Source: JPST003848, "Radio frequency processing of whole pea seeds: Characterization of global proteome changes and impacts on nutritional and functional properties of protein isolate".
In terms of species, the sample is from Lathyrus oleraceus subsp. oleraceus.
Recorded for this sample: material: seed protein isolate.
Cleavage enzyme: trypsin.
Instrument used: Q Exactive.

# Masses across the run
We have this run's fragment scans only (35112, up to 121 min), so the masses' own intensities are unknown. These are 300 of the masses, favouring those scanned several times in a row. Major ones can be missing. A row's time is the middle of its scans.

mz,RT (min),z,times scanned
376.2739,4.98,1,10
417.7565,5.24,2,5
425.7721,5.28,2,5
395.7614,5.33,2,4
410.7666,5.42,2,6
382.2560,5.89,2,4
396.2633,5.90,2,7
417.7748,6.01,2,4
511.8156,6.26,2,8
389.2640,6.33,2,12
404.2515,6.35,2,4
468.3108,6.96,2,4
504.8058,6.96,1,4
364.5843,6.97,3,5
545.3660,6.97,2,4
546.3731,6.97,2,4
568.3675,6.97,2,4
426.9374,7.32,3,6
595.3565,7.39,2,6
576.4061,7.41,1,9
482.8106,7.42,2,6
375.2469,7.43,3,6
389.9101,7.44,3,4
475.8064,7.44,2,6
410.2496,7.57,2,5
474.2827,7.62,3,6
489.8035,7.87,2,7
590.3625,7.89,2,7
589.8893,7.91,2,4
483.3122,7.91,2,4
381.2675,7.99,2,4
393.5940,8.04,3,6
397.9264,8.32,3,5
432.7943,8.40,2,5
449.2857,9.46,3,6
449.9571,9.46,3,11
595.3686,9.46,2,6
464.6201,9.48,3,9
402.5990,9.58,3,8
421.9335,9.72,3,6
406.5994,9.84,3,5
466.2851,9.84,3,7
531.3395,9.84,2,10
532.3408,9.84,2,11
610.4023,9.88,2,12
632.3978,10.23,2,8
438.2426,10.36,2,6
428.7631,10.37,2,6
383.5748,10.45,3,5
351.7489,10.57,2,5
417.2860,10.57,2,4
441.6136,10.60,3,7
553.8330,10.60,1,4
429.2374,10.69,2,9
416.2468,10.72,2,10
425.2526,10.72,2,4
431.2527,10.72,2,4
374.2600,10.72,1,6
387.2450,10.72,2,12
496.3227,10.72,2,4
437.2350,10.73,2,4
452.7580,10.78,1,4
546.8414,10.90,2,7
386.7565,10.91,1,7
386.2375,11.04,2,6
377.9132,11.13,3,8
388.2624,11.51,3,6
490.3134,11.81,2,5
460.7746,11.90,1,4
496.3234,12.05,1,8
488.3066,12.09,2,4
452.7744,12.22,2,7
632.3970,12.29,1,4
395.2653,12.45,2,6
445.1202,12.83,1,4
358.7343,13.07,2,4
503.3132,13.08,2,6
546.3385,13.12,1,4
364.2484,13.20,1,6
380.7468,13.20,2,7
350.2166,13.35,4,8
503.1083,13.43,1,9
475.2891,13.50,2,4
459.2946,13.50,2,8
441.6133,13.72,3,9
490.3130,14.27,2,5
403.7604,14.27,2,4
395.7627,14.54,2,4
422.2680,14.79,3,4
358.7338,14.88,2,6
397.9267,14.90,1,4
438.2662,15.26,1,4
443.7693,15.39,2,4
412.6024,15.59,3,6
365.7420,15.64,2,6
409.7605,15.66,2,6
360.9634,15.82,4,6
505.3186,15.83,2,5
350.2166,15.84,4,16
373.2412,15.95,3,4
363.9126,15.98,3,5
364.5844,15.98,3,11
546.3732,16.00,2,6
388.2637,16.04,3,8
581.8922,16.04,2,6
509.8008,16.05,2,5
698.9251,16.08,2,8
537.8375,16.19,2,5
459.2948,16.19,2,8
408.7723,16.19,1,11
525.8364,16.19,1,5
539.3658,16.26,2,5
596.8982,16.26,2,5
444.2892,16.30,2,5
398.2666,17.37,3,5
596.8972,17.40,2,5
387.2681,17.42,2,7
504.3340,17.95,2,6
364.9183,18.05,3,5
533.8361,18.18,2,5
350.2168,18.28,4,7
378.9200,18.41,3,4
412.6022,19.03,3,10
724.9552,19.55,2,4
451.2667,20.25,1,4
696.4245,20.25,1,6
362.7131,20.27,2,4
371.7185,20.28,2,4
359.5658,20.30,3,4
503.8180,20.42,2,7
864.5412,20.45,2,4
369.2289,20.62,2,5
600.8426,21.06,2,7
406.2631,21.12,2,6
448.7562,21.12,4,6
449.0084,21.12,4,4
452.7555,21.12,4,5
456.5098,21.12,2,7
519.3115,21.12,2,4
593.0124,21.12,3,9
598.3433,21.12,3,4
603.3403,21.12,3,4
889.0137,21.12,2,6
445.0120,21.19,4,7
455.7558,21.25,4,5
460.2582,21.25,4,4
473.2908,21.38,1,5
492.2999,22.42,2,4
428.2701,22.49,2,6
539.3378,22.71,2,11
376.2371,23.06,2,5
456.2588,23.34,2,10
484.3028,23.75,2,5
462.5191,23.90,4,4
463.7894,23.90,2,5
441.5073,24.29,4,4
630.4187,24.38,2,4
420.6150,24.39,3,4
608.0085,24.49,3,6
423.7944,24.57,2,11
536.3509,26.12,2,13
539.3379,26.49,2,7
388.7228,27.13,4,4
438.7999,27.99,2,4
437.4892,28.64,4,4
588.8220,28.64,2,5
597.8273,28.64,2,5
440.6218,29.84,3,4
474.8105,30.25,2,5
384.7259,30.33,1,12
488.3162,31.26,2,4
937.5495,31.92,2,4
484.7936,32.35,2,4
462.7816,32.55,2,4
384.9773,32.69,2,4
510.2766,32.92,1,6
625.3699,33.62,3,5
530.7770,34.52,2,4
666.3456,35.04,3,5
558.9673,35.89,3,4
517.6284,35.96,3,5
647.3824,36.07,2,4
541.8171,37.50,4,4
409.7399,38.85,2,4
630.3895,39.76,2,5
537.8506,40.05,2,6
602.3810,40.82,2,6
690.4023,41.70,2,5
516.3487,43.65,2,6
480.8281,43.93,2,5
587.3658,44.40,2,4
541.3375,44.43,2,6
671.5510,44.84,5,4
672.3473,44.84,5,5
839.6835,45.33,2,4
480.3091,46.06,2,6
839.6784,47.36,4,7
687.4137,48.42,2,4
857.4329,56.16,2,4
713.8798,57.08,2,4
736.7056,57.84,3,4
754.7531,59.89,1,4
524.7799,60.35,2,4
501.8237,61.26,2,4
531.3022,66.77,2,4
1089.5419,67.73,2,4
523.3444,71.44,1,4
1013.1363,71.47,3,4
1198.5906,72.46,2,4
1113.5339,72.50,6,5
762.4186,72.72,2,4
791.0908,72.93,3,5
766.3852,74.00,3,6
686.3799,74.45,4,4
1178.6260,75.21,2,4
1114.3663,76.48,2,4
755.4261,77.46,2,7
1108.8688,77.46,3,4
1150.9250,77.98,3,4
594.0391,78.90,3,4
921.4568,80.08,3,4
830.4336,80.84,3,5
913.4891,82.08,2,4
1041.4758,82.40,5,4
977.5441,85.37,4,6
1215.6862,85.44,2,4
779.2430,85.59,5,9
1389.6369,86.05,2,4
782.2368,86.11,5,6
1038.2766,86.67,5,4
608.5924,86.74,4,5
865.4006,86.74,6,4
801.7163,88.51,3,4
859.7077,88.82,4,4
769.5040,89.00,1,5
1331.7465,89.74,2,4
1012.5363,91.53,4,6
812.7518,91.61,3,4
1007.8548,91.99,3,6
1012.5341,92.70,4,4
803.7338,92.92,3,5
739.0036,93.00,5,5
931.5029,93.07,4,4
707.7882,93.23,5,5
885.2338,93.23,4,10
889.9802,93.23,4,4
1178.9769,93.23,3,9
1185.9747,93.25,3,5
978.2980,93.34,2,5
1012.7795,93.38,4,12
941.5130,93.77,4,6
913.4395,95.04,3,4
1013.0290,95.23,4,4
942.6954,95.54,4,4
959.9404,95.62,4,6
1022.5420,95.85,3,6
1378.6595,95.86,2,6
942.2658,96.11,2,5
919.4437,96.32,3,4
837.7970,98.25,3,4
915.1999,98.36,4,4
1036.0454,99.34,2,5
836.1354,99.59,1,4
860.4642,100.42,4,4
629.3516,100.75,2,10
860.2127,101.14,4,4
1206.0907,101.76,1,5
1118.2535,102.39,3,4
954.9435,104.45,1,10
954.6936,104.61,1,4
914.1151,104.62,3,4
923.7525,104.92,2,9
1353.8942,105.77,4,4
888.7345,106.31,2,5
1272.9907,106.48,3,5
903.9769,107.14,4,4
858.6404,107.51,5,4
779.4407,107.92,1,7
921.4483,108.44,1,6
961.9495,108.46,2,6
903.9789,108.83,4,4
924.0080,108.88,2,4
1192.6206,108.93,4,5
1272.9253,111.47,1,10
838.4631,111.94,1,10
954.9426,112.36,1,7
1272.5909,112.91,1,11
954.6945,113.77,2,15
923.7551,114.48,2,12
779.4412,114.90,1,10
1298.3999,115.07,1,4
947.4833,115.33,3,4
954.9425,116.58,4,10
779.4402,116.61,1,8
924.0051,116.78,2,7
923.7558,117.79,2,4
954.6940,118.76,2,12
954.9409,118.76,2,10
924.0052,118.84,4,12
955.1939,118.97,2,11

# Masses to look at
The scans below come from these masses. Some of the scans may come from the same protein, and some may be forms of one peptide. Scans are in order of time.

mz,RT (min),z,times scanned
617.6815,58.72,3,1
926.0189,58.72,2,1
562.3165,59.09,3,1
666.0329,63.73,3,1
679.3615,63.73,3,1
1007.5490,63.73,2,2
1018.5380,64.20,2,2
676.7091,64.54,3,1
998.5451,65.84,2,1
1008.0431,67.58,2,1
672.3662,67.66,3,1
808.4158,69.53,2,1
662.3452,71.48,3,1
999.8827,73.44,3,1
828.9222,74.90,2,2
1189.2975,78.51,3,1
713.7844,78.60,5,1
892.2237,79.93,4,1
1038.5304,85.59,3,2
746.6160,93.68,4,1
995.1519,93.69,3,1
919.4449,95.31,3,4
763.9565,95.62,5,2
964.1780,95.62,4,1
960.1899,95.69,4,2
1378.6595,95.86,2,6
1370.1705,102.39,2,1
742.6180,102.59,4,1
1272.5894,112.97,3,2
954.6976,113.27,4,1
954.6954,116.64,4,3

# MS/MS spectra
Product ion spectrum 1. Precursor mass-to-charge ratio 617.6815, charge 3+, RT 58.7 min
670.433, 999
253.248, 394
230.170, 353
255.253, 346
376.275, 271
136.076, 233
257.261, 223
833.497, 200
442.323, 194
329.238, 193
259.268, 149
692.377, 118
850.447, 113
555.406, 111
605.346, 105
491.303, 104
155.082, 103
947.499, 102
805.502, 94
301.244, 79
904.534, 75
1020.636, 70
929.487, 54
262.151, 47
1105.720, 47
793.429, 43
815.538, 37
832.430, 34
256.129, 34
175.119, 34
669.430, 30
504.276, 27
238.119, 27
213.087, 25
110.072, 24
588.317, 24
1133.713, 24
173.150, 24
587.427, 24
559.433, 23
Possible sequences:
1) (tmt)-VLLDYAPGTSNDK(tmt), almost certain
Protein: Albumin-2 (P08688)
Explained peaks:
mz,ion
376.28,y1
491.30,y2
605.35,y3
692.38,y4
793.43,y5
850.45,y6
947.50,y7
329.24,b1
442.32,b2
555.41,b3
670.43,b4
833.50,b5
904.53,b6
588.32,y3-NH3
832.43,y6-H2O
929.49,y7-H2O
301.24,a1
805.50,a5
155.08,internal-PG
238.12,internal-PGT-H2O
256.13,internal-PGT
136.08,immonium Y
230.17,intact tag

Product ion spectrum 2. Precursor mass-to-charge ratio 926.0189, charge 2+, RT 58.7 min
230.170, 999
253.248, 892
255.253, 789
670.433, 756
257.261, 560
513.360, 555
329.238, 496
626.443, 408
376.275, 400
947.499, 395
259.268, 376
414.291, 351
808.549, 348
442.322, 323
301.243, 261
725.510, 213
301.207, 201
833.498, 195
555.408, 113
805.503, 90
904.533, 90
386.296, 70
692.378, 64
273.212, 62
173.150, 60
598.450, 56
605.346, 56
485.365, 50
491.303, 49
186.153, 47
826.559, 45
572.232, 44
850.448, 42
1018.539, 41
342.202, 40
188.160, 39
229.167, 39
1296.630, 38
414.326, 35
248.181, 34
The same neutral mass as scan 1, in a different charge state and at about the same time. Recurring here: scan 1's b5, b6, y1, y2, y3, y4, y6 and y7.
Possible sequences:
1) (tmt)-VLLDYAPGTSNDK(tmt), almost certain
Protein: Albumin-2 (P08688)
Explained peaks:
mz,ion
376.28,y1
491.30,y2
605.35,y3
692.38,y4
850.45,y6
947.50,y7
1018.54,y8
1296.63,y10
329.24,b1
442.32,b2
555.41,b3
670.43,b4
833.50,b5
904.53,b6
301.24,a1
414.33,a2
805.50,a5
342.20,internal-LLD
572.23,internal-PGTSND
230.17,intact tag

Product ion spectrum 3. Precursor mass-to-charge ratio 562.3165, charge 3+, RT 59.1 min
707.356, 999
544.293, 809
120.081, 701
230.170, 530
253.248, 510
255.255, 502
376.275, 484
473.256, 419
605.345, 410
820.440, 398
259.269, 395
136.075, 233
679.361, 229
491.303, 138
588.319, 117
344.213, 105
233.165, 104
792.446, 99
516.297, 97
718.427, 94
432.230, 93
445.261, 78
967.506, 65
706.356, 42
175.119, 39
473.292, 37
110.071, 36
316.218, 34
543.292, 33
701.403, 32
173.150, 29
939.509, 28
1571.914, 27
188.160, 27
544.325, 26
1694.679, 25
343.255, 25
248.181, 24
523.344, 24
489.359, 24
Possible sequences:
1) (tmt)-NEAYLFINDK(tmt), almost certain
Protein: Albumin-2 (P08688)
Explained peaks:
mz,ion
376.28,y1
491.30,y2
605.35,y3
718.43,y4
344.21,b1
473.26,b2
544.29,b3
707.36,b4
820.44,b5
967.51,b6
473.29,y2-H2O
588.32,y3-NH3
701.40,y4-NH3
316.22,a1
445.26,a2
516.30,a3
679.36,a4
792.45,a5
939.51,a6
120.08,immonium F
136.08,immonium Y
230.17,intact tag

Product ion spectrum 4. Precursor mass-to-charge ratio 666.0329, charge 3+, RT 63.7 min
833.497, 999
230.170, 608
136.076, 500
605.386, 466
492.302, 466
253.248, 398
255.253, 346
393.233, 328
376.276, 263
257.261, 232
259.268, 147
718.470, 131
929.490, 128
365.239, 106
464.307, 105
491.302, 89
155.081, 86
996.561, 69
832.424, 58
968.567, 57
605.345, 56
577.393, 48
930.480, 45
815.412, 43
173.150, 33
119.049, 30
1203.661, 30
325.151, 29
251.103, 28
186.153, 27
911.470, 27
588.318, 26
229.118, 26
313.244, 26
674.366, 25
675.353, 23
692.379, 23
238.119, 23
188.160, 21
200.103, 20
Relative to scan 2, the neutral mass is about 145.05 Da heavier. Shared peaks include that scan's y1, y2, y3 and y4.
Possible sequences:
1) (tmt)-YVLLDYAPGT(-h2o)SNDK(tmt), highly likely
Protein: Albumin-2 (P08688)
Explained peaks:
mz,ion
376.28,y1
491.30,y2
605.35,y3
692.38,y4
929.49,y7
393.23,b1
492.30,b2
605.39,b3
718.47,b4
833.50,b5
996.56,b6
588.32,y3-NH3
674.37,y4-H2O
675.35,y4-NH3
815.41,y6-NH3
911.47,y7-H2O
1203.66,b9-H2O
365.24,a1
464.31,a2
577.39,a3
968.57,a6
155.08,internal-PG
229.12,internal-LD
238.12,internal-PGT(-h2o)
325.15,internal-PGT(-h2o)S
136.08,immonium Y
230.17,intact tag

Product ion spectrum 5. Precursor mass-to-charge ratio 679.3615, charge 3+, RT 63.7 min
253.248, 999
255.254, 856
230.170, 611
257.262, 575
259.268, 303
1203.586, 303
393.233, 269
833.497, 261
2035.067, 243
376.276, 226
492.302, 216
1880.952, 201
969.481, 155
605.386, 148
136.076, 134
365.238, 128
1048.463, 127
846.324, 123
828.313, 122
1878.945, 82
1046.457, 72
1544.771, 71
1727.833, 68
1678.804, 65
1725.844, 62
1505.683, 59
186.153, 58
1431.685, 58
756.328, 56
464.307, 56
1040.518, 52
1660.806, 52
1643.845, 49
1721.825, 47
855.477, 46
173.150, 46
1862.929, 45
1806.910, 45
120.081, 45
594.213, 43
Possible sequences: no peptide assigned

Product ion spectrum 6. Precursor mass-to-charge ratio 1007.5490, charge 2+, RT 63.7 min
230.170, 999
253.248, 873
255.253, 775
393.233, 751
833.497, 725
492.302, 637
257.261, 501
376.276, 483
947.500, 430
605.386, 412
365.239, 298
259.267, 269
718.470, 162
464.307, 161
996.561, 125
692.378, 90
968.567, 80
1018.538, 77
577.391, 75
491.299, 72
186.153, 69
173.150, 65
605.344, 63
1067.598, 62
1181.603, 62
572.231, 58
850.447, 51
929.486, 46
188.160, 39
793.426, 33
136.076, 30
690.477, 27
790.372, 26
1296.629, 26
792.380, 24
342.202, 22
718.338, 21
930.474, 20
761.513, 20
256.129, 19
Against scan 4, this peptide measures about 18.01 Da heavier. Shared peaks include that scan's b3, b4, b5, b6, y1, y2, y3 and y4. Shifted by that mass: that scan's y7 to 947.50.
Possible sequences:
1) (tmt)-YVLLDYAPGTSNDK(tmt), almost certain
Protein: Albumin-2 (P08688)
Explained peaks:
mz,ion
376.28,y1
491.30,y2
605.34,y3
692.38,y4
793.43,y5
850.45,y6
947.50,y7
1018.54,y8
1181.60,y9
1296.63,y10
393.23,b1
492.30,b2
605.39,b3
718.47,b4
833.50,b5
996.56,b6
1067.60,b7
929.49,y7-H2O
930.47,y7-NH3
365.24,a1
464.31,a2
577.39,a3
690.48,a4
968.57,a6
256.13,internal-PGT
342.20,internal-LLD
572.23,internal-PGTSND
136.08,immonium Y
230.17,intact tag

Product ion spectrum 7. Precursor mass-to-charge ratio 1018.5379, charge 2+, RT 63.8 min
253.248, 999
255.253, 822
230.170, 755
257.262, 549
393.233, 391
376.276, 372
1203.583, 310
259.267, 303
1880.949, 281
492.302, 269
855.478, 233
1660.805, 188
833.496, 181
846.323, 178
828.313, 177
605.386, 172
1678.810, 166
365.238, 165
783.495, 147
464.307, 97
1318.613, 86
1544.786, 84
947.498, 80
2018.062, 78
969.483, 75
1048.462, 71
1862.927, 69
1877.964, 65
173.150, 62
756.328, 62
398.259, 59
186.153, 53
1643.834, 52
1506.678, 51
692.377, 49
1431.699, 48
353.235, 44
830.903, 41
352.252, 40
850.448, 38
Compared with scan 6, this peptide measures about 21.98 Da heavier. Recurring here: scan 6's b1, b2, b3, y1, y4, y6 and y7. Shifted by that mass: scan 6's b5 to 855.48, y10 to 1318.61.
Possible sequences:
1) (tmt)-YVLLDYAPGTSNDK(tmt), carrying a sodium ion in place of a proton (+21.982 Da) at an undetermined site, highly likely
Protein: Albumin-2 (P08688)
Explained peaks:
mz,ion
376.28,y1
692.38,y4
850.45,y6
947.50,y7
1318.61,y10
1431.70,y11
1544.79,y12
1643.83,y13
393.23,b1
492.30,b2
605.39,b3
855.48,b5
1660.81,b13
365.24,a1
464.31,a2
230.17,intact tag

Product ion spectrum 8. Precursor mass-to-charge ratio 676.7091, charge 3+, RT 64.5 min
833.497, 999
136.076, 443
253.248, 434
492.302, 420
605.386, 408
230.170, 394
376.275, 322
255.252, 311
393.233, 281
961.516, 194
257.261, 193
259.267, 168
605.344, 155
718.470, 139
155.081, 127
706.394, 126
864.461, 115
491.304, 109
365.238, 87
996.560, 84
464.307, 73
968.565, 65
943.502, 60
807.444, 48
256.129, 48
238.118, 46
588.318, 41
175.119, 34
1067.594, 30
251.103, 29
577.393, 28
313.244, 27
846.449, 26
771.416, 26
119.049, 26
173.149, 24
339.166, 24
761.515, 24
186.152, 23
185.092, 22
Possible sequences: unknown

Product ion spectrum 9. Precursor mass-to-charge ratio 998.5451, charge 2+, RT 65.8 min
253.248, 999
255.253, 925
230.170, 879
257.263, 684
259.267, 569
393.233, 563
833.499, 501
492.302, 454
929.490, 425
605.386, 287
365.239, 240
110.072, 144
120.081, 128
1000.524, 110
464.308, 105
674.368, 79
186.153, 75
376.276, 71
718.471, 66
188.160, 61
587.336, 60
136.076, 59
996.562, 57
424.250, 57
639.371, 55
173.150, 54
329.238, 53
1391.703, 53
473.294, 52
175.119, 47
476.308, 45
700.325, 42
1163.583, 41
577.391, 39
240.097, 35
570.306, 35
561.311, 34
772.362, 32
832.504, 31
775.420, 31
The same neutral mass as scan 4, in a different charge state, but 2 min later. A modification may sit on another residue here, which would move the fragments between the two sites. The peaks in common include that scan's b1, b2, b3, b4, b5, b6, y1 and y7.
Possible sequences:
1) (tmt)-YVLLDYAPGTSND(-h2o)K(tmt), highly likely
Protein: Albumin-2 (P08688)
Explained peaks:
mz,ion
376.28,y1
473.29,y2
587.34,y3
674.37,y4
775.42,y5
929.49,y7
1000.52,y8
1163.58,y9
1391.70,y11
393.23,b1
492.30,b2
605.39,b3
718.47,b4
833.50,b5
996.56,b6
570.31,y3-NH3
365.24,a1
464.31,a2
577.39,a3
136.08,immonium Y
230.17,intact tag

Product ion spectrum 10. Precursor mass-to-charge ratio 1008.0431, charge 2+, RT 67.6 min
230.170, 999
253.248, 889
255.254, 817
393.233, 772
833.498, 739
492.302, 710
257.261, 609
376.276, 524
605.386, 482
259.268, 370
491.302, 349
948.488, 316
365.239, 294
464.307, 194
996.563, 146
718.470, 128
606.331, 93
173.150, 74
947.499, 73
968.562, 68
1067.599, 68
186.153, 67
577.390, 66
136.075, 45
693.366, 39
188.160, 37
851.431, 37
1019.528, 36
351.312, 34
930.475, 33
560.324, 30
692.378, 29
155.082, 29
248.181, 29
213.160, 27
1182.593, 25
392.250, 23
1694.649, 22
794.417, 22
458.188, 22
Against scan 6, the neutral mass is about 0.99 Da heavier. Recurring here: scan 6's b2, b3, b4, b5, b6, b7, y1 and y2. Shifted by that mass: scan 6's y3 to 606.33, y4 to 693.37, y5 to 794.42, y6 to 851.43, y7 to 948.49.
Possible sequences:
1) (tmt)-YVLLDYAPGTSN(deam)DK(tmt), almost certain
Protein: Albumin-2 (P08688)
Explained peaks:
mz,ion
376.28,y1
491.30,y2
606.33,y3
693.37,y4
794.42,y5
851.43,y6
948.49,y7
1019.53,y8
1182.59,y9
393.23,b1
492.30,b2
605.39,b3
718.47,b4
833.50,b5
996.56,b6
1067.60,b7
930.48,y7-H2O
365.24,a1
464.31,a2
577.39,a3
968.56,a6
155.08,internal-PG
213.16,internal-VL
458.19,internal-PGTSN(deam)
136.08,immonium Y
230.17,intact tag

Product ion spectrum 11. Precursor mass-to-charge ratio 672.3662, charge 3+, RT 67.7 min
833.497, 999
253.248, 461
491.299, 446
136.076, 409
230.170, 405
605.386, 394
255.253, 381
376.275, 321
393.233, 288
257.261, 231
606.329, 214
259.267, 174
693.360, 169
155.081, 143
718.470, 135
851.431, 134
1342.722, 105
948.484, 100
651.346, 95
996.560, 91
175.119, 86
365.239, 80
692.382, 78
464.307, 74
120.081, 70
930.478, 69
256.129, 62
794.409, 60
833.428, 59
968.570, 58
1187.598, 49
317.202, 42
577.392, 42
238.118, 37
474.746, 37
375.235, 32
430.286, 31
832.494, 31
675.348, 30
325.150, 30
Same neutral mass as scan 10, in a different charge state and at about the same time. Shared peaks include scan 10's b6, y1, y2, y3, y4, y5, y6 and y7.
Possible sequences:
1) (tmt)-YVLLDYAPGTSN(deam)DK(tmt), almost certain
Protein: Albumin-2 (P08688)
Explained peaks:
mz,ion
376.28,y1
491.30,y2
606.33,y3
693.36,y4
794.41,y5
851.43,y6
948.48,y7
474.75,y7^2+
393.23,b1
605.39,b3
718.47,b4
833.50,b5
996.56,b6
675.35,y4-H2O
833.43,y6-H2O
930.48,y7-H2O
365.24,a1
464.31,a2
577.39,a3
968.57,a6
155.08,internal-PG
238.12,internal-PGT-H2O
256.13,internal-PGT
136.08,immonium Y
230.17,intact tag

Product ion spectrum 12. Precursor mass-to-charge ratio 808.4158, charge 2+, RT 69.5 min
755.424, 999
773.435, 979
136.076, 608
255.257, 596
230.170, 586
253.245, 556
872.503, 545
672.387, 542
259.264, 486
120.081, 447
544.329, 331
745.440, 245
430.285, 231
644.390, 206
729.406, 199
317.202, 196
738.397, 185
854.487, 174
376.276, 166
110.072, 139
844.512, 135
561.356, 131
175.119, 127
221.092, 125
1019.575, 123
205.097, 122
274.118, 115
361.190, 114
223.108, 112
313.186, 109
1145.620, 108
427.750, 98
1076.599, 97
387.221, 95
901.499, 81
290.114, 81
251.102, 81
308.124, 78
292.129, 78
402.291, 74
Possible sequences:
1) (tmt)-SLNQTVFGSYGVD, almost certain
Protein: Albumin-2 (P08688)
Explained peaks:
mz,ion
317.20,b1
430.29,b2
544.33,b3
672.39,b4
773.44,b5
872.50,b6
1019.58,b7
1076.60,b8
755.42,b5-H2O
854.49,b6-H2O
1145.62,b9-H2O
402.29,a2
644.39,a4
745.44,a5
844.51,a6
205.10,internal-FG
221.09,internal-YG
223.11,internal-SY-CO
251.10,internal-SY
274.12,internal-FGS-H2O
290.11,internal-GSY-H2O
292.13,internal-FGS
308.12,internal-GSY
120.08,immonium F
136.08,immonium Y
230.17,intact tag

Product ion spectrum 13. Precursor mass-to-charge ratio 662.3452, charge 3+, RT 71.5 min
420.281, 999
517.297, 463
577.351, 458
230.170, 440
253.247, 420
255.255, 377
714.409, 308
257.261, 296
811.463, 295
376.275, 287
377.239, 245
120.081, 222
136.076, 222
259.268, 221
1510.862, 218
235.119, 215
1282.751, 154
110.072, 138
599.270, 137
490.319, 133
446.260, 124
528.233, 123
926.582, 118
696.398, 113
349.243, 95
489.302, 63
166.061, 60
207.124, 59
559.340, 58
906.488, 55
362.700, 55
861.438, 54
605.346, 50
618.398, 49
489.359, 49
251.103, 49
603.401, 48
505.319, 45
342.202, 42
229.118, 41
Possible sequences:
1) [+229.1629]-FC[+47.9847]ALIDYAPHSNK[+229.1629], about even
Protein: Albumin-2 (P08688), if the peptide is right
Explained peaks:
mz,ion
376.28,y1
490.32,y2
577.35,y3
714.41,y4
811.46,y5
377.24,b1
528.23,b2
599.27,b3
559.34,y3-H2O
696.40,y4-H2O
349.24,a1
342.20,internal-LID
110.07,immonium H
120.08,immonium F
136.08,immonium Y
230.17,intact tag

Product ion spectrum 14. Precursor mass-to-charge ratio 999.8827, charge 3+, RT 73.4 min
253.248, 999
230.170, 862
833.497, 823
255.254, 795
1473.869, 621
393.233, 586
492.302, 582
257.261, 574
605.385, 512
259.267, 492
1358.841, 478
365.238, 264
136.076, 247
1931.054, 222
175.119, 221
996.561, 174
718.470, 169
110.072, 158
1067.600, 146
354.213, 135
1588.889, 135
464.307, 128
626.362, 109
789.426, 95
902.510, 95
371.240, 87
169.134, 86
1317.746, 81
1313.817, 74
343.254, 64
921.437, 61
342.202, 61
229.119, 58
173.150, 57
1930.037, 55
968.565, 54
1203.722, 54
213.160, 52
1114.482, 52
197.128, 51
Against scan 11, this peptide measures about 982.55 Da heavier. The peaks in common include scan 11's b1, b3, b4, b5 and b6. Moved by the same mass: scan 11's y1 to 1358.84 (y10 here), y2 to 1473.87 (y11 here), y3 to 1588.89 (y12 here), y7 to 1931.05 (y16 here).
Possible sequences:
1) (tmt)-YVLLDYAPGTSN(deam)DK(tmt)VLYGPTPVR, almost certain
Protein: Albumin-2 (P08688)
Explained peaks:
mz,ion
175.12,y1
371.24,y3
626.36,y6
789.43,y7
902.51,y8
1358.84,y10
1473.87,y11
1588.89,y12
1931.05,y16
393.23,b1
492.30,b2
605.39,b3
718.47,b4
833.50,b5
996.56,b6
1067.60,b7
354.21,y3-NH3
365.24,a1
464.31,a2
968.57,a6
169.13,internal-PV-CO
197.13,internal-PV
213.16,internal-VL
229.12,internal-LD
342.20,internal-LLD
136.08,immonium Y
230.17,intact tag

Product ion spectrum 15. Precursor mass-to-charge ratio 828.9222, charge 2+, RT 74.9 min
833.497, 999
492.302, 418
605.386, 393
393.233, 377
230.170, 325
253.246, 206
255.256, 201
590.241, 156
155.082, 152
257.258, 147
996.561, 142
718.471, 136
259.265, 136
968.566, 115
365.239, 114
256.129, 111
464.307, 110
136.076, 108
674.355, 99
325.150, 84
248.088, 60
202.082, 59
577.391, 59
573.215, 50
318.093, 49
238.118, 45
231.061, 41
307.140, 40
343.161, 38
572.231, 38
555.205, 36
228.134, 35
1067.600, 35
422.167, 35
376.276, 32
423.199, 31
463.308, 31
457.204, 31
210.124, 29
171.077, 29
Against scan 6, the neutral mass is about 357.25 Da lighter. The peaks in common include that scan's b1, b2, b3, b4, b5, b6 and b7. Shifted by that mass: that scan's y3 to 248.09 (y2 here), y7 to 590.24 (y6 here).
Possible sequences:
1) (tmt)-YVLLDYAPGTSND, almost certain
Protein: Albumin-2 (P08688)
Explained peaks:
mz,ion
248.09,y2
590.24,y6
393.23,b1
492.30,b2
605.39,b3
718.47,b4
833.50,b5
996.56,b6
1067.60,b7
231.06,y2-NH3
318.09,y3-NH3
572.23,y6-H2O
573.22,y6-NH3
365.24,a1
464.31,a2
577.39,a3
968.57,a6
155.08,internal-PG
202.08,internal-SN
238.12,internal-PGT-H2O
256.13,internal-PGT
343.16,internal-PGTS
457.20,internal-PGTSN
136.08,immonium Y
230.17,intact tag

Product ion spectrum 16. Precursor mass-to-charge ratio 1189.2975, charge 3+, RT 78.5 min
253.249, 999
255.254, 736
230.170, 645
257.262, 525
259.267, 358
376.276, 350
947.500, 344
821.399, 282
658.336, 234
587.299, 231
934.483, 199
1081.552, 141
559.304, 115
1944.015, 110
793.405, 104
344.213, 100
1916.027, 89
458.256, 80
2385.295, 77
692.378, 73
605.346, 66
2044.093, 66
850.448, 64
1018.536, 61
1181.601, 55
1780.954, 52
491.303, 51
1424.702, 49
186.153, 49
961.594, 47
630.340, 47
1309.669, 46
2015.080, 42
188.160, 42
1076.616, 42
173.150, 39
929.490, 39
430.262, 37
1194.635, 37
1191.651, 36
Compared with scan 6, this peptide measures about 1551.79 Da heavier. Shared peaks include scan 6's y1, y2, y3, y4, y6, y7, y8 and y9. Moved by the same mass: that scan's b2 to 2044.09 (b13 here), b5 to 2385.30 (b16 here).
Possible sequences:
1) (tmt)-NNEAYLFIN(deam)DK(tmt)YVLLDYAPGTSNDK(tmt), highly likely
Protein: Albumin-2 (P08688)
Explained peaks:
mz,ion
376.28,y1
491.30,y2
605.35,y3
692.38,y4
850.45,y6
947.50,y7
1018.54,y8
1181.60,y9
344.21,b1
458.26,b2
587.30,b3
658.34,b4
821.40,b5
934.48,b6
1081.55,b7
1194.64,b8
1309.67,b9
1424.70,b10
2044.09,b13
2385.30,b16
929.49,y7-H2O
430.26,a2
559.30,a3
630.34,a4
793.41,a5
230.17,intact tag

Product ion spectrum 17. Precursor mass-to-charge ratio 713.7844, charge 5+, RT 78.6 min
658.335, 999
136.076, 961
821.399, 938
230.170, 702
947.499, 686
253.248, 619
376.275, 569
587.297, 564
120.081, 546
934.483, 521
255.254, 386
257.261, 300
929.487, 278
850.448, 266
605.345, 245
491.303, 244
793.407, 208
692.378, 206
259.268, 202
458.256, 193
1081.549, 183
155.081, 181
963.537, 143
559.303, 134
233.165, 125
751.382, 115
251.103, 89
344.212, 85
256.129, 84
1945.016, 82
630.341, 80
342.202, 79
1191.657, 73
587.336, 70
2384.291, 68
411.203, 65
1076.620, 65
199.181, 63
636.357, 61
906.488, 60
Against scan 16, this peptide measures about 0.99 Da lighter. Recurring here: that scan's b6, b7, y1, y2, y3, y4, y6 and y7. Shifted by that mass: that scan's b16 to 2384.29.
Possible sequences:
1) (tmt)-NNEAYLFINDK(tmt)YVLLDYAPGTSNDK(tmt), almost certain
Protein: Albumin-2 (P08688)
Explained peaks:
mz,ion
376.28,y1
491.30,y2
605.35,y3
692.38,y4
850.45,y6
947.50,y7
344.21,b1
458.26,b2
587.30,b3
658.34,b4
821.40,b5
934.48,b6
1081.55,b7
2384.29,b16
587.34,y3-H2O
929.49,y7-H2O
559.30,a3
630.34,a4
793.41,a5
906.49,a6
155.08,internal-PG
256.13,internal-PGT
342.20,internal-LLD
636.36,internal-DK(tmt)Y
120.08,immonium F
136.08,immonium Y
230.17,intact tag

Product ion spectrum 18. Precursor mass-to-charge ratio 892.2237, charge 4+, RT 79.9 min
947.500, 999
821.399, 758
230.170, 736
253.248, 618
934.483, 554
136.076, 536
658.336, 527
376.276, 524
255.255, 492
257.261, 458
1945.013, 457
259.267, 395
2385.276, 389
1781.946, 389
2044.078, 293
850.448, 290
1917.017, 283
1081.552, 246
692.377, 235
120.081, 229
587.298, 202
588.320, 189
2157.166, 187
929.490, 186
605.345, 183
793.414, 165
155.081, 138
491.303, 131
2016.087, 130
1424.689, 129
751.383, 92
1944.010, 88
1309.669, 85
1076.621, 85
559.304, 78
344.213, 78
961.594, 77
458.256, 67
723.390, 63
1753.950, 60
The same neutral mass as scan 16, at another charge. Shared peaks include that scan's b13, b16, y1, y2, y3, y4, y6 and y7.
Possible sequences:
1) (tmt)-NNEAYLFIN(deam)DK(tmt)YVLLDYAPGTSNDK(tmt), almost certain
Protein: Albumin-2 (P08688)
Explained peaks:
mz,ion
376.28,y1
491.30,y2
605.35,y3
692.38,y4
850.45,y6
947.50,y7
344.21,b1
458.26,b2
587.30,b3
658.34,b4
821.40,b5
934.48,b6
1081.55,b7
1309.67,b9
1424.69,b10
1781.95,b11
1945.01,b12
2044.08,b13
2157.17,b14
2385.28,b16
588.32,y3-NH3
929.49,y7-H2O
559.30,a3
1753.95,a11
1917.02,a12
2016.09,a13
155.08,internal-PG
751.38,internal-N(deam)DK(tmt)Y
120.08,immonium F
136.08,immonium Y
230.17,intact tag

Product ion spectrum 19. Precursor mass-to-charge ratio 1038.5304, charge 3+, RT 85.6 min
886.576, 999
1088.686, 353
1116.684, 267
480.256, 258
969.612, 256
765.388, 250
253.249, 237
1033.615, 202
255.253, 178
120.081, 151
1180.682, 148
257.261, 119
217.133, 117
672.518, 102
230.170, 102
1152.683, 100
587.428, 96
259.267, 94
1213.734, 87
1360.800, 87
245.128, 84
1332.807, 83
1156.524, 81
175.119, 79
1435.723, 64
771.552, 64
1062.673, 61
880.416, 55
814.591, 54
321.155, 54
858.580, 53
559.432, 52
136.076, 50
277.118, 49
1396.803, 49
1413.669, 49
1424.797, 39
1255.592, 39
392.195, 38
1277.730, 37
Possible sequences:
1) (tmt)-K(tmt)IADM(ox)FPFFEGTVFEN(deam)GIDAAYR, almost certain
Protein: Albumin-2 (P08688)
Explained peaks:
mz,ion
175.12,y1
480.26,y4
765.39,y7
880.42,y8
1156.52,y10
1255.59,y11
1413.67,y13
587.43,b1
771.55,b3
886.58,b4
1033.62,b5
1180.68,b6
1277.73,b7
1424.80,b8
321.16,y2-NH3
392.20,y3-NH3
969.61,b5-CH4SO
1116.68,b6-CH4SO
1213.73,b7-CH4SO
1360.80,b8-CH4SO
559.43,a1
672.52,a2
858.58,a4
1152.68,a6
1396.80,a8
217.13,internal-FP-CO
245.13,internal-FP
277.12,internal-FE
120.08,immonium F
136.08,immonium Y
230.17,intact tag

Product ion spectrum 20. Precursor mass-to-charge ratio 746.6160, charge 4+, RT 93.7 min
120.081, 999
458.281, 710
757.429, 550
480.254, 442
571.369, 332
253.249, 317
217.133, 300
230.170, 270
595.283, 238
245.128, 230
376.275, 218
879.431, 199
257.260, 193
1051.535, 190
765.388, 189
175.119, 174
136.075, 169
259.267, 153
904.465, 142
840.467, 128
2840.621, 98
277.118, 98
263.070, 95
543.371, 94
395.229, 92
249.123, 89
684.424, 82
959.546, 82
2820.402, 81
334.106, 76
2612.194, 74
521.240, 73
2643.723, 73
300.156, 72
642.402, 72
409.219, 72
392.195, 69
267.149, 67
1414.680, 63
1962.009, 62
Relative to scan 19, the neutral mass is about 130.13 Da lighter. Recurring here: scan 19's y1, y4 and y7.
Possible sequences:
1) (tmt)-K(succ)IADM(ox)FPFFEGTVFENGIDAAYR, highly likely
Protein: Albumin-2 (P08688)
Explained peaks:
mz,ion
175.12,y1
409.22,y3
480.25,y4
595.28,y5
765.39,y7
879.43,y8
458.28,b1
571.37,b2
642.40,b3
757.43,b4
904.47,b5
1051.54,b6
392.20,y3-NH3
840.47,b5-CH4SO
543.37,a2
217.13,internal-FP-CO
245.13,internal-FP
249.12,internal-FE-CO
263.07,internal-DM(ox)
277.12,internal-FE
300.16,internal-IAD
334.11,internal-ADM(ox)
521.24,internal-PFFE
120.08,immonium F
136.08,immonium Y
230.17,intact tag

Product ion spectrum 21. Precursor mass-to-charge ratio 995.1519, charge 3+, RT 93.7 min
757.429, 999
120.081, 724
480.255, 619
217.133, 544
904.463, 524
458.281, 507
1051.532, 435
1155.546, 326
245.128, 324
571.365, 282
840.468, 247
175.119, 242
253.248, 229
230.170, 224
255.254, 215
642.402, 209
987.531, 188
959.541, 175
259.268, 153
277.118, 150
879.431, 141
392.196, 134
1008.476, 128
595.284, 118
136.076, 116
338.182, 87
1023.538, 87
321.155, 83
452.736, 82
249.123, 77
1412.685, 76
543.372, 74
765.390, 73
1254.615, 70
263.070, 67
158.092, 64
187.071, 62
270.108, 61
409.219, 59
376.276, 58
The same neutral mass as scan 20, in a different charge state and at about the same time. Shared peaks include scan 20's b5, b6, y1, y3, y4, y5, y7 and y8.
Possible sequences:
1) (tmt)-K(succ)IADM(ox)FPFFEGTVFENGIDAAYR, highly likely
Protein: Albumin-2 (P08688)
Explained peaks:
mz,ion
175.12,y1
338.18,y2
409.22,y3
480.26,y4
595.28,y5
765.39,y7
879.43,y8
1008.48,y9
1155.55,y10
1254.62,y11
1412.69,y13
458.28,b1
571.37,b2
642.40,b3
757.43,b4
904.46,b5
452.74,b5^2+
1051.53,b6
158.09,y1-NH3
321.16,y2-NH3
392.20,y3-NH3
840.47,b5-CH4SO
987.53,b6-CH4SO
543.37,a2
1023.54,a6
187.07,internal-AD
217.13,internal-FP-CO
245.13,internal-FP
249.12,internal-FE-CO
263.07,internal-DM(ox)
277.12,internal-FE
120.08,immonium F
136.08,immonium Y
230.17,intact tag

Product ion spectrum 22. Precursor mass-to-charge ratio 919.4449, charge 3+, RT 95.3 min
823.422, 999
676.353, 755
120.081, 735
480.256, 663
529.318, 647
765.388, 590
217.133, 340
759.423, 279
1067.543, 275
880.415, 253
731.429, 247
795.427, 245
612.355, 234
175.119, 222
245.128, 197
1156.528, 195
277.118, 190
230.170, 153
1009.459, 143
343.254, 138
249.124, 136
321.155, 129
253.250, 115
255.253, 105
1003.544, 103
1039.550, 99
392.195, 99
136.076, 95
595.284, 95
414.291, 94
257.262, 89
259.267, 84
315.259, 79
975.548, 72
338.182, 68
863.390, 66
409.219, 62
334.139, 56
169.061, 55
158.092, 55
Compared with scan 19, the neutral mass is about 357.26 Da lighter. The peaks in common include scan 19's y1, y4, y7, y8 and y10. Moved by the same mass: scan 19's b3 to 414.29 (b2 here), b4 to 529.32 (b3 here), b5 to 676.35 (b4 here), b6 to 823.42 (b5 here), b8 to 1067.54 (b7 here).
Possible sequences:
1) (tmt)-IADM(ox)FPFFEGTVFEN(deam)GIDAAYR, almost certain
Protein: Albumin-2 (P08688)
Explained peaks:
mz,ion
175.12,y1
338.18,y2
409.22,y3
480.26,y4
595.28,y5
765.39,y7
880.42,y8
1009.46,y9
1156.53,y10
343.25,b1
414.29,b2
529.32,b3
676.35,b4
823.42,b5
1067.54,b7
158.09,y1-NH3
321.16,y2-NH3
392.20,y3-NH3
863.39,y8-NH3
612.36,b4-CH4SO
759.42,b5-CH4SO
1003.54,b7-CH4SO
315.26,a1
795.43,a5
1039.55,a7
217.13,internal-FP-CO
245.13,internal-FP
249.12,internal-FE-CO
277.12,internal-FE
334.14,internal-FEG
120.08,immonium F
136.08,immonium Y
230.17,intact tag

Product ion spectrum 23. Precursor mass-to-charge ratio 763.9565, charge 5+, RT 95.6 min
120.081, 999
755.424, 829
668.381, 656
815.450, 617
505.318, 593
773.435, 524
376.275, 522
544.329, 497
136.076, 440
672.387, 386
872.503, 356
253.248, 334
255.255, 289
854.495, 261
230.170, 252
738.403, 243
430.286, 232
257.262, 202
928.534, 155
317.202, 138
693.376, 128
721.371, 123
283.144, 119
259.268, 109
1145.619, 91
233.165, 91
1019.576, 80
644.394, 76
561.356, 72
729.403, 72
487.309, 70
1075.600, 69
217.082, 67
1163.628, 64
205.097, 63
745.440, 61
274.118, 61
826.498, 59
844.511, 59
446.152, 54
Compared with scan 12, this peptide measures about 2199.93 Da heavier. The peaks in common include scan 12's b1, b2, b3, b4, b5, b6 and b7.
Possible sequences:
1) [+229.1629]-SLNQTVFGSYGVDC[+45.9877]SFDTDNDEAFIFYEK[+229.1629], highly likely
Protein: Albumin-2 (P08688)
Explained peaks:
mz,ion
376.28,y1
505.32,y2
668.38,y3
815.45,y4
928.53,y5
1075.60,y6
317.20,b1
430.29,b2
544.33,b3
672.39,b4
773.44,b5
872.50,b6
1019.58,b7
1163.63,b9
487.31,y2-H2O
755.42,b5-H2O
854.50,b6-H2O
1145.62,b9-H2O
644.39,a4
745.44,a5
844.51,a6
205.10,internal-FG
217.08,internal-DT
446.15,internal-DTDN
120.08,immonium F
136.08,immonium Y
230.17,intact tag

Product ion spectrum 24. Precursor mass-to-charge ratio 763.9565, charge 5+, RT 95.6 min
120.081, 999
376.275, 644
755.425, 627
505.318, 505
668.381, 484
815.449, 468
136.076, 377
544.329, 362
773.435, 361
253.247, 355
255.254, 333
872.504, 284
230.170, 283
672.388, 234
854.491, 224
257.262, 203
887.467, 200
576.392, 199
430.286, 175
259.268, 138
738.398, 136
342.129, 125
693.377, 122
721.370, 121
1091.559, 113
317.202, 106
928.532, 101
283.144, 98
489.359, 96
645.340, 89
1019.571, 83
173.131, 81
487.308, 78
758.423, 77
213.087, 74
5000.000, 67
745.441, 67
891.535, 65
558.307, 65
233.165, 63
The same precursor as scan 23 and at about the same time. Shared peaks include that scan's b5, b6, b7, y1, y2, y3, y4 and y5.
Possible sequences:
1) [+229.1629]-SLNQTVFGSYGVDC[+45.9877]SFDTDNDEAFIFYEK[+229.1629], highly likely
Protein: Albumin-2 (P08688)
Explained peaks:
mz,ion
376.28,y1
505.32,y2
668.38,y3
815.45,y4
928.53,y5
317.20,b1
430.29,b2
544.33,b3
672.39,b4
773.44,b5
872.50,b6
1019.57,b7
487.31,y2-H2O
755.43,b5-H2O
854.49,b6-H2O
745.44,a5
120.08,immonium F
136.08,immonium Y
230.17,intact tag

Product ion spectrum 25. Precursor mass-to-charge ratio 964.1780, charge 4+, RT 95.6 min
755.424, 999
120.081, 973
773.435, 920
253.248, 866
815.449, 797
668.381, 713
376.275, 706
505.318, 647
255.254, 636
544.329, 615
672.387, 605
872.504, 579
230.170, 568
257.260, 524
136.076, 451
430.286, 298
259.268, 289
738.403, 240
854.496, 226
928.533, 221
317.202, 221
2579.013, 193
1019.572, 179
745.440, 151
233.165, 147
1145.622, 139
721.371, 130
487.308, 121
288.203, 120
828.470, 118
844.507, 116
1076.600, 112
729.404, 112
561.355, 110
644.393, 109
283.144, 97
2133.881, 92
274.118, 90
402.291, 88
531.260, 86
Possible sequences:
1) (tmt)-SLNQTVFGSYGVDC(mmts)SFDTDNDEAFIFYEK(tmt) and a calcium ion in place of two protons (+37.947 Da), position not fixed by the fragments, about even
Protein: Albumin-2 (P08688), if the peptide is right
Explained peaks:
mz,ion
376.28,y1
505.32,y2
668.38,y3
815.45,y4
928.53,y5
317.20,b1
430.29,b2
544.33,b3
672.39,b4
773.44,b5
872.50,b6
1019.57,b7
1076.60,b8
2133.88,b17
2579.01,b21
487.31,y2-H2O
755.42,b5-H2O
854.50,b6-H2O
1145.62,b9-H2O
402.29,a2
644.39,a4
745.44,a5
844.51,a6
120.08,immonium F
136.08,immonium Y
230.17,intact tag

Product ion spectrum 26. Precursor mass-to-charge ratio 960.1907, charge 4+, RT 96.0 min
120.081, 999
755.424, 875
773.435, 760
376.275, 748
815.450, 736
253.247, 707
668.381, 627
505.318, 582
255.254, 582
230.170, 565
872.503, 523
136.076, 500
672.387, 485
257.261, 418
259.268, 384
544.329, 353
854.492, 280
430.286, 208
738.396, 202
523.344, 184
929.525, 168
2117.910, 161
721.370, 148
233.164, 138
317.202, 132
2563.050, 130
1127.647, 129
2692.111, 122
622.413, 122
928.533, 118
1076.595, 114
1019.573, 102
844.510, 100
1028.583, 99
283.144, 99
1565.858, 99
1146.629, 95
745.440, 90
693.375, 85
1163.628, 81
Possible sequences:
1) (tmt)-SLNQTVFGSYGVDC(mmts)SFDTDNDEAFIFYEK(tmt) plus a sodium ion in place of a proton (+21.982 Da), site not determined, about even
Protein: Albumin-2 (P08688), if the peptide is right
Explained peaks:
mz,ion
376.28,y1
505.32,y2
668.38,y3
815.45,y4
928.53,y5
1146.63,y7
317.20,b1
430.29,b2
544.33,b3
672.39,b4
773.44,b5
872.50,b6
1019.57,b7
1076.60,b8
1163.63,b9
2117.91,b17
2563.05,b21
2692.11,b22
755.42,b5-H2O
854.49,b6-H2O
745.44,a5
844.51,a6
120.08,immonium F
136.08,immonium Y
230.17,intact tag

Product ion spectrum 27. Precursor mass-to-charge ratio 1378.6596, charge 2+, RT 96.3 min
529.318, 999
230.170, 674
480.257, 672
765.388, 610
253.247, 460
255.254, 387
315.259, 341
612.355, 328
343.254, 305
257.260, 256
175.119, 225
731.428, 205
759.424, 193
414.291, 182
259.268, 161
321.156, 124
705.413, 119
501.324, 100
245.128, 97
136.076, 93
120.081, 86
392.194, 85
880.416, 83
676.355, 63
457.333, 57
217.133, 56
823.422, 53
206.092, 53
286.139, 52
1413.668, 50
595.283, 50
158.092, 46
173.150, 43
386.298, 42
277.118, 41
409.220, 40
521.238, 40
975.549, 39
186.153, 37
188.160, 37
Same neutral mass as scan 22, at another charge. Recurring here: scan 22's b4, b5, y1, y3, y4, y5, y7 and y8.
Possible sequences:
1) (tmt)-IADM(ox)FPFFEGTVFEN(deam)GIDAAYR, almost certain
Protein: Albumin-2 (P08688)
Explained peaks:
mz,ion
175.12,y1
409.22,y3
480.26,y4
595.28,y5
765.39,y7
880.42,y8
1413.67,y13
343.25,b1
414.29,b2
529.32,b3
676.36,b4
823.42,b5
158.09,y1-NH3
321.16,y2-NH3
392.19,y3-NH3
612.36,b4-CH4SO
759.42,b5-CH4SO
315.26,a1
386.30,a2
501.32,a3
217.13,internal-FP-CO
245.13,internal-FP
277.12,internal-FE
286.14,internal-N(deam)GI
521.24,internal-PFFE
120.08,immonium F
136.08,immonium Y
230.17,intact tag

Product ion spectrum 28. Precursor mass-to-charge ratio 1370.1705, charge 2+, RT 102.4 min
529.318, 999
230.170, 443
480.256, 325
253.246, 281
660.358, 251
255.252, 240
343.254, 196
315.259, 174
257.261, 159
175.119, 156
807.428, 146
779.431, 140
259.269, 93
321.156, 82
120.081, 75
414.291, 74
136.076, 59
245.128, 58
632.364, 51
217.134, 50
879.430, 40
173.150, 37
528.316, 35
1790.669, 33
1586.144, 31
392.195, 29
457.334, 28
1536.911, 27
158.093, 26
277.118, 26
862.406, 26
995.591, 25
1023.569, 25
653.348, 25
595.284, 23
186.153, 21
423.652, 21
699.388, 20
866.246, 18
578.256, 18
Against scan 27, the neutral mass is about 16.98 Da lighter. The peaks in common include scan 27's b1, b2, b3, y1, y4 and y5.
Possible sequences:
1) (tmt)-IADMFPFFEGTVFENGIDAAYR, highly likely
Protein: Albumin-2 (P08688)
Explained peaks:
mz,ion
175.12,y1
480.26,y4
595.28,y5
879.43,y8
343.25,b1
414.29,b2
529.32,b3
660.36,b4
807.43,b5
158.09,y1-NH3
321.16,y2-NH3
392.20,y3-NH3
578.26,y5-NH3
862.41,y8-NH3
315.26,a1
632.36,a4
779.43,a5
217.13,internal-FP-CO
245.13,internal-FP
277.12,internal-FE
120.08,immonium F
136.08,immonium Y
230.17,intact tag

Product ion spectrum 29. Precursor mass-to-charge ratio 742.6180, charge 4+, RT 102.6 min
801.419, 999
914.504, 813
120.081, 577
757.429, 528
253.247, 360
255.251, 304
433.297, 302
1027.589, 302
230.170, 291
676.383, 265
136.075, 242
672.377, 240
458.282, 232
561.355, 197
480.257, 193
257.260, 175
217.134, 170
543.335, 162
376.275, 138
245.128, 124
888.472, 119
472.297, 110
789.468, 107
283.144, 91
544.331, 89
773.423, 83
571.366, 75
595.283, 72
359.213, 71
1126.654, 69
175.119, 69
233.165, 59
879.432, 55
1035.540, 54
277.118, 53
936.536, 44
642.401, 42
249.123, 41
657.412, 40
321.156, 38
Possible sequences:
1) (tmt)-K(succ)IADMFPFFEGTVFENGIDAAYR, about even
Protein: Albumin-2 (P08688), if the peptide is right
Explained peaks:
mz,ion
175.12,y1
480.26,y4
595.28,y5
879.43,y8
458.28,b1
571.37,b2
642.40,b3
757.43,b4
888.47,b5
1035.54,b6
321.16,y2-NH3
120.08,immonium F
136.08,immonium Y
230.17,intact tag

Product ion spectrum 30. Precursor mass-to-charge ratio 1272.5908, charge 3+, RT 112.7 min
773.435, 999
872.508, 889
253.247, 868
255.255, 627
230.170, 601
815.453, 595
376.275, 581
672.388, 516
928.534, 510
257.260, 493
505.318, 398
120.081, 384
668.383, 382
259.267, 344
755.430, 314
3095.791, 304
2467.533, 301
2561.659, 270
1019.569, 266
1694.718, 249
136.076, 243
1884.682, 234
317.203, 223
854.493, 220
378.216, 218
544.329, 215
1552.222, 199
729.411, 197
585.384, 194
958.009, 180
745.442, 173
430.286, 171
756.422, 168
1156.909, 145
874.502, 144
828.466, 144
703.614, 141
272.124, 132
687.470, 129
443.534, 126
The same neutral mass as scan 23, at another charge, but 17 min later. Shared peaks include scan 23's b5, b6, b7, y1, y2, y3, y4 and y5.
Possible sequences:
1) [+229.1629]-SLNQTVFGSYGVDC[+45.9877]SFDTDNDEAFIFYEK[+229.1629], highly likely
Protein: Albumin-2 (P08688)
Explained peaks:
mz,ion
376.28,y1
505.32,y2
668.38,y3
815.45,y4
928.53,y5
317.20,b1
430.29,b2
544.33,b3
672.39,b4
773.44,b5
872.51,b6
1019.57,b7
755.43,b5-H2O
854.49,b6-H2O
745.44,a5
272.12,internal-GVD
120.08,immonium F
136.08,immonium Y
230.17,intact tag

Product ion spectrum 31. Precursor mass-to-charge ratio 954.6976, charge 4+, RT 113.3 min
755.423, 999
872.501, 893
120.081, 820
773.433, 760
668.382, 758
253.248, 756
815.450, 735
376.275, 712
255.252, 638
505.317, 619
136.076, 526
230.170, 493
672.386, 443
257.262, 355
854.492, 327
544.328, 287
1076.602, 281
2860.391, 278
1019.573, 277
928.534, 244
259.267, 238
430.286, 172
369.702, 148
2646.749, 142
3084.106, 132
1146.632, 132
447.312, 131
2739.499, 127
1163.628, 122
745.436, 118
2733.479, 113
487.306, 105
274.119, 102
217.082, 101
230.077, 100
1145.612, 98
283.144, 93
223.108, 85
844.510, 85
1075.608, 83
The same neutral mass as scan 30, at another charge. Recurring here: that scan's b5, b6, b7, y1, y2, y3, y4 and y5.
Possible sequences:
1) [+229.1629]-SLNQTVFGSYGVDC[+45.9877]SFDTDNDEAFIFYEK[+229.1629], highly likely
Protein: Albumin-2 (P08688)
Explained peaks:
mz,ion
376.28,y1
505.32,y2
668.38,y3
815.45,y4
928.53,y5
1075.61,y6
1146.63,y7
430.29,b2
544.33,b3
672.39,b4
773.43,b5
872.50,b6
1019.57,b7
1076.60,b8
1163.63,b9
487.31,y2-H2O
755.42,b5-H2O
854.49,b6-H2O
1145.61,b9-H2O
745.44,a5
844.51,a6
217.08,internal-DT
230.08,internal-DN
120.08,immonium F
136.08,immonium Y
230.17,intact tag

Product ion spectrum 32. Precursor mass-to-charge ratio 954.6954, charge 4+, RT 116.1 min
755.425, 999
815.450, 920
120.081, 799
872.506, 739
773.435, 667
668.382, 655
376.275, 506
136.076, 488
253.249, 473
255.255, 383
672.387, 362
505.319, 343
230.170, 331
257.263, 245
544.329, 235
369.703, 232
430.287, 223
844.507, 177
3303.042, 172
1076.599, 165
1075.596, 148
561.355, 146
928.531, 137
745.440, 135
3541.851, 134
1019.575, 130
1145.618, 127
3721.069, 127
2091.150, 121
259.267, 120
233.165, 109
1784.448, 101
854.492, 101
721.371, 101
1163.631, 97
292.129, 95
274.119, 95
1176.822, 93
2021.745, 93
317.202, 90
Same neutral mass as scan 30, in a different charge state, but 3 min later. The peaks in common include that scan's b5, b6, b7, y1, y2, y3, y4 and y5.
Possible sequences:
1) [+229.1629]-SLNQTVFGSYGVDC[+45.9877]SFDTDNDEAFIFYEK[+229.1629], highly likely
Protein: Albumin-2 (P08688)
Explained peaks:
mz,ion
376.28,y1
505.32,y2
668.38,y3
815.45,y4
928.53,y5
1075.60,y6
317.20,b1
430.29,b2
544.33,b3
672.39,b4
773.44,b5
872.51,b6
1019.58,b7
1076.60,b8
1163.63,b9
755.43,b5-H2O
854.49,b6-H2O
1145.62,b9-H2O
745.44,a5
844.51,a6
274.12,internal-FGS-H2O
292.13,internal-FGS
120.08,immonium F
136.08,immonium Y
230.17,intact tag

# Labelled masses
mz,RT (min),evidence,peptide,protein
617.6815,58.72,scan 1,(tmt)-VLLDYAPGTSNDK(tmt),Albumin-2 (P08688)
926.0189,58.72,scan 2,(tmt)-VLLDYAPGTSNDK(tmt),Albumin-2 (P08688)
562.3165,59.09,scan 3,(tmt)-NEAYLFINDK(tmt),Albumin-2 (P08688)
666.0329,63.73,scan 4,(tmt)-YVLLDYAPGT(-h2o)SNDK(tmt),Albumin-2 (P08688)
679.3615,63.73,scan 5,unlabelled,-
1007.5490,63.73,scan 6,(tmt)-YVLLDYAPGTSNDK(tmt),Albumin-2 (P08688)
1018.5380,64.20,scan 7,"(tmt)-YVLLDYAPGTSNDK(tmt), carrying a sodium ion in place of a proton (+21.982 Da) at an undetermined site",Albumin-2 (P08688)
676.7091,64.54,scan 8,unlabelled,-
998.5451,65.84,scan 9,(tmt)-YVLLDYAPGTSND(-h2o)K(tmt),Albumin-2 (P08688)
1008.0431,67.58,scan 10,(tmt)-YVLLDYAPGTSN(deam)DK(tmt),Albumin-2 (P08688)
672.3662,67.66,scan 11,(tmt)-YVLLDYAPGTSN(deam)DK(tmt),Albumin-2 (P08688)
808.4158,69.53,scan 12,(tmt)-SLNQTVFGSYGVD,Albumin-2 (P08688)
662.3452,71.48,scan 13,[+229.1629]-FC[+47.9847]ALIDYAPHSNK[+229.1629] (only a guess),"Albumin-2 (P08688), if the peptide is right"
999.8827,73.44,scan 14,(tmt)-YVLLDYAPGTSN(deam)DK(tmt)VLYGPTPVR,Albumin-2 (P08688)
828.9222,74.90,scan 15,(tmt)-YVLLDYAPGTSND,Albumin-2 (P08688)
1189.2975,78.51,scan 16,(tmt)-NNEAYLFIN(deam)DK(tmt)YVLLDYAPGTSNDK(tmt),Albumin-2 (P08688)
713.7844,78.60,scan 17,(tmt)-NNEAYLFINDK(tmt)YVLLDYAPGTSNDK(tmt),Albumin-2 (P08688)
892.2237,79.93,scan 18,(tmt)-NNEAYLFIN(deam)DK(tmt)YVLLDYAPGTSNDK(tmt),Albumin-2 (P08688)
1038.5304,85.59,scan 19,(tmt)-K(tmt)IADM(ox)FPFFEGTVFEN(deam)GIDAAYR,Albumin-2 (P08688)
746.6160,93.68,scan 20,(tmt)-K(succ)IADM(ox)FPFFEGTVFENGIDAAYR,Albumin-2 (P08688)
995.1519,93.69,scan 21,(tmt)-K(succ)IADM(ox)FPFFEGTVFENGIDAAYR,Albumin-2 (P08688)
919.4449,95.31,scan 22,(tmt)-IADM(ox)FPFFEGTVFEN(deam)GIDAAYR,Albumin-2 (P08688)
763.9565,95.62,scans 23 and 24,[+229.1629]-SLNQTVFGSYGVDC[+45.9877]SFDTDNDEAFIFYEK[+229.1629],Albumin-2 (P08688)
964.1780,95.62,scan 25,"(tmt)-SLNQTVFGSYGVDC(mmts)SFDTDNDEAFIFYEK(tmt) and a calcium ion in place of two protons (+37.947 Da), position not fixed by the fragments (only a guess)","Albumin-2 (P08688), if the peptide is right"
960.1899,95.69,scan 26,"(tmt)-SLNQTVFGSYGVDC(mmts)SFDTDNDEAFIFYEK(tmt) plus a sodium ion in place of a proton (+21.982 Da), site not determined (only a guess)","Albumin-2 (P08688), if the peptide is right"
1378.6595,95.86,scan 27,(tmt)-IADM(ox)FPFFEGTVFEN(deam)GIDAAYR,Albumin-2 (P08688)
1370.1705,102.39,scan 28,(tmt)-IADMFPFFEGTVFENGIDAAYR,Albumin-2 (P08688)
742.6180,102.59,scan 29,(tmt)-K(succ)IADMFPFFEGTVFENGIDAAYR (only a guess),"Albumin-2 (P08688), if the peptide is right"
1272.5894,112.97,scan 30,[+229.1629]-SLNQTVFGSYGVDC[+45.9877]SFDTDNDEAFIFYEK[+229.1629],Albumin-2 (P08688)
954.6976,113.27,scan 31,[+229.1629]-SLNQTVFGSYGVDC[+45.9877]SFDTDNDEAFIFYEK[+229.1629],Albumin-2 (P08688)
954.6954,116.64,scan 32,[+229.1629]-SLNQTVFGSYGVDC[+45.9877]SFDTDNDEAFIFYEK[+229.1629],Albumin-2 (P08688)

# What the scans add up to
- Scans 1, 2, 3, 4, 6, 7, 9, 10, 11, 12, 14, 15, 16, 17, 18, 19, 20, 21, 22, 23, 24, 27, 28, 30, 31 and 32: 10 peptides of Albumin-2 (P08688). These scans cover residues 16-49, 54-82 and 104-126 of its 231 residues. Scans 13, 25, 26 and 29 may belong here too.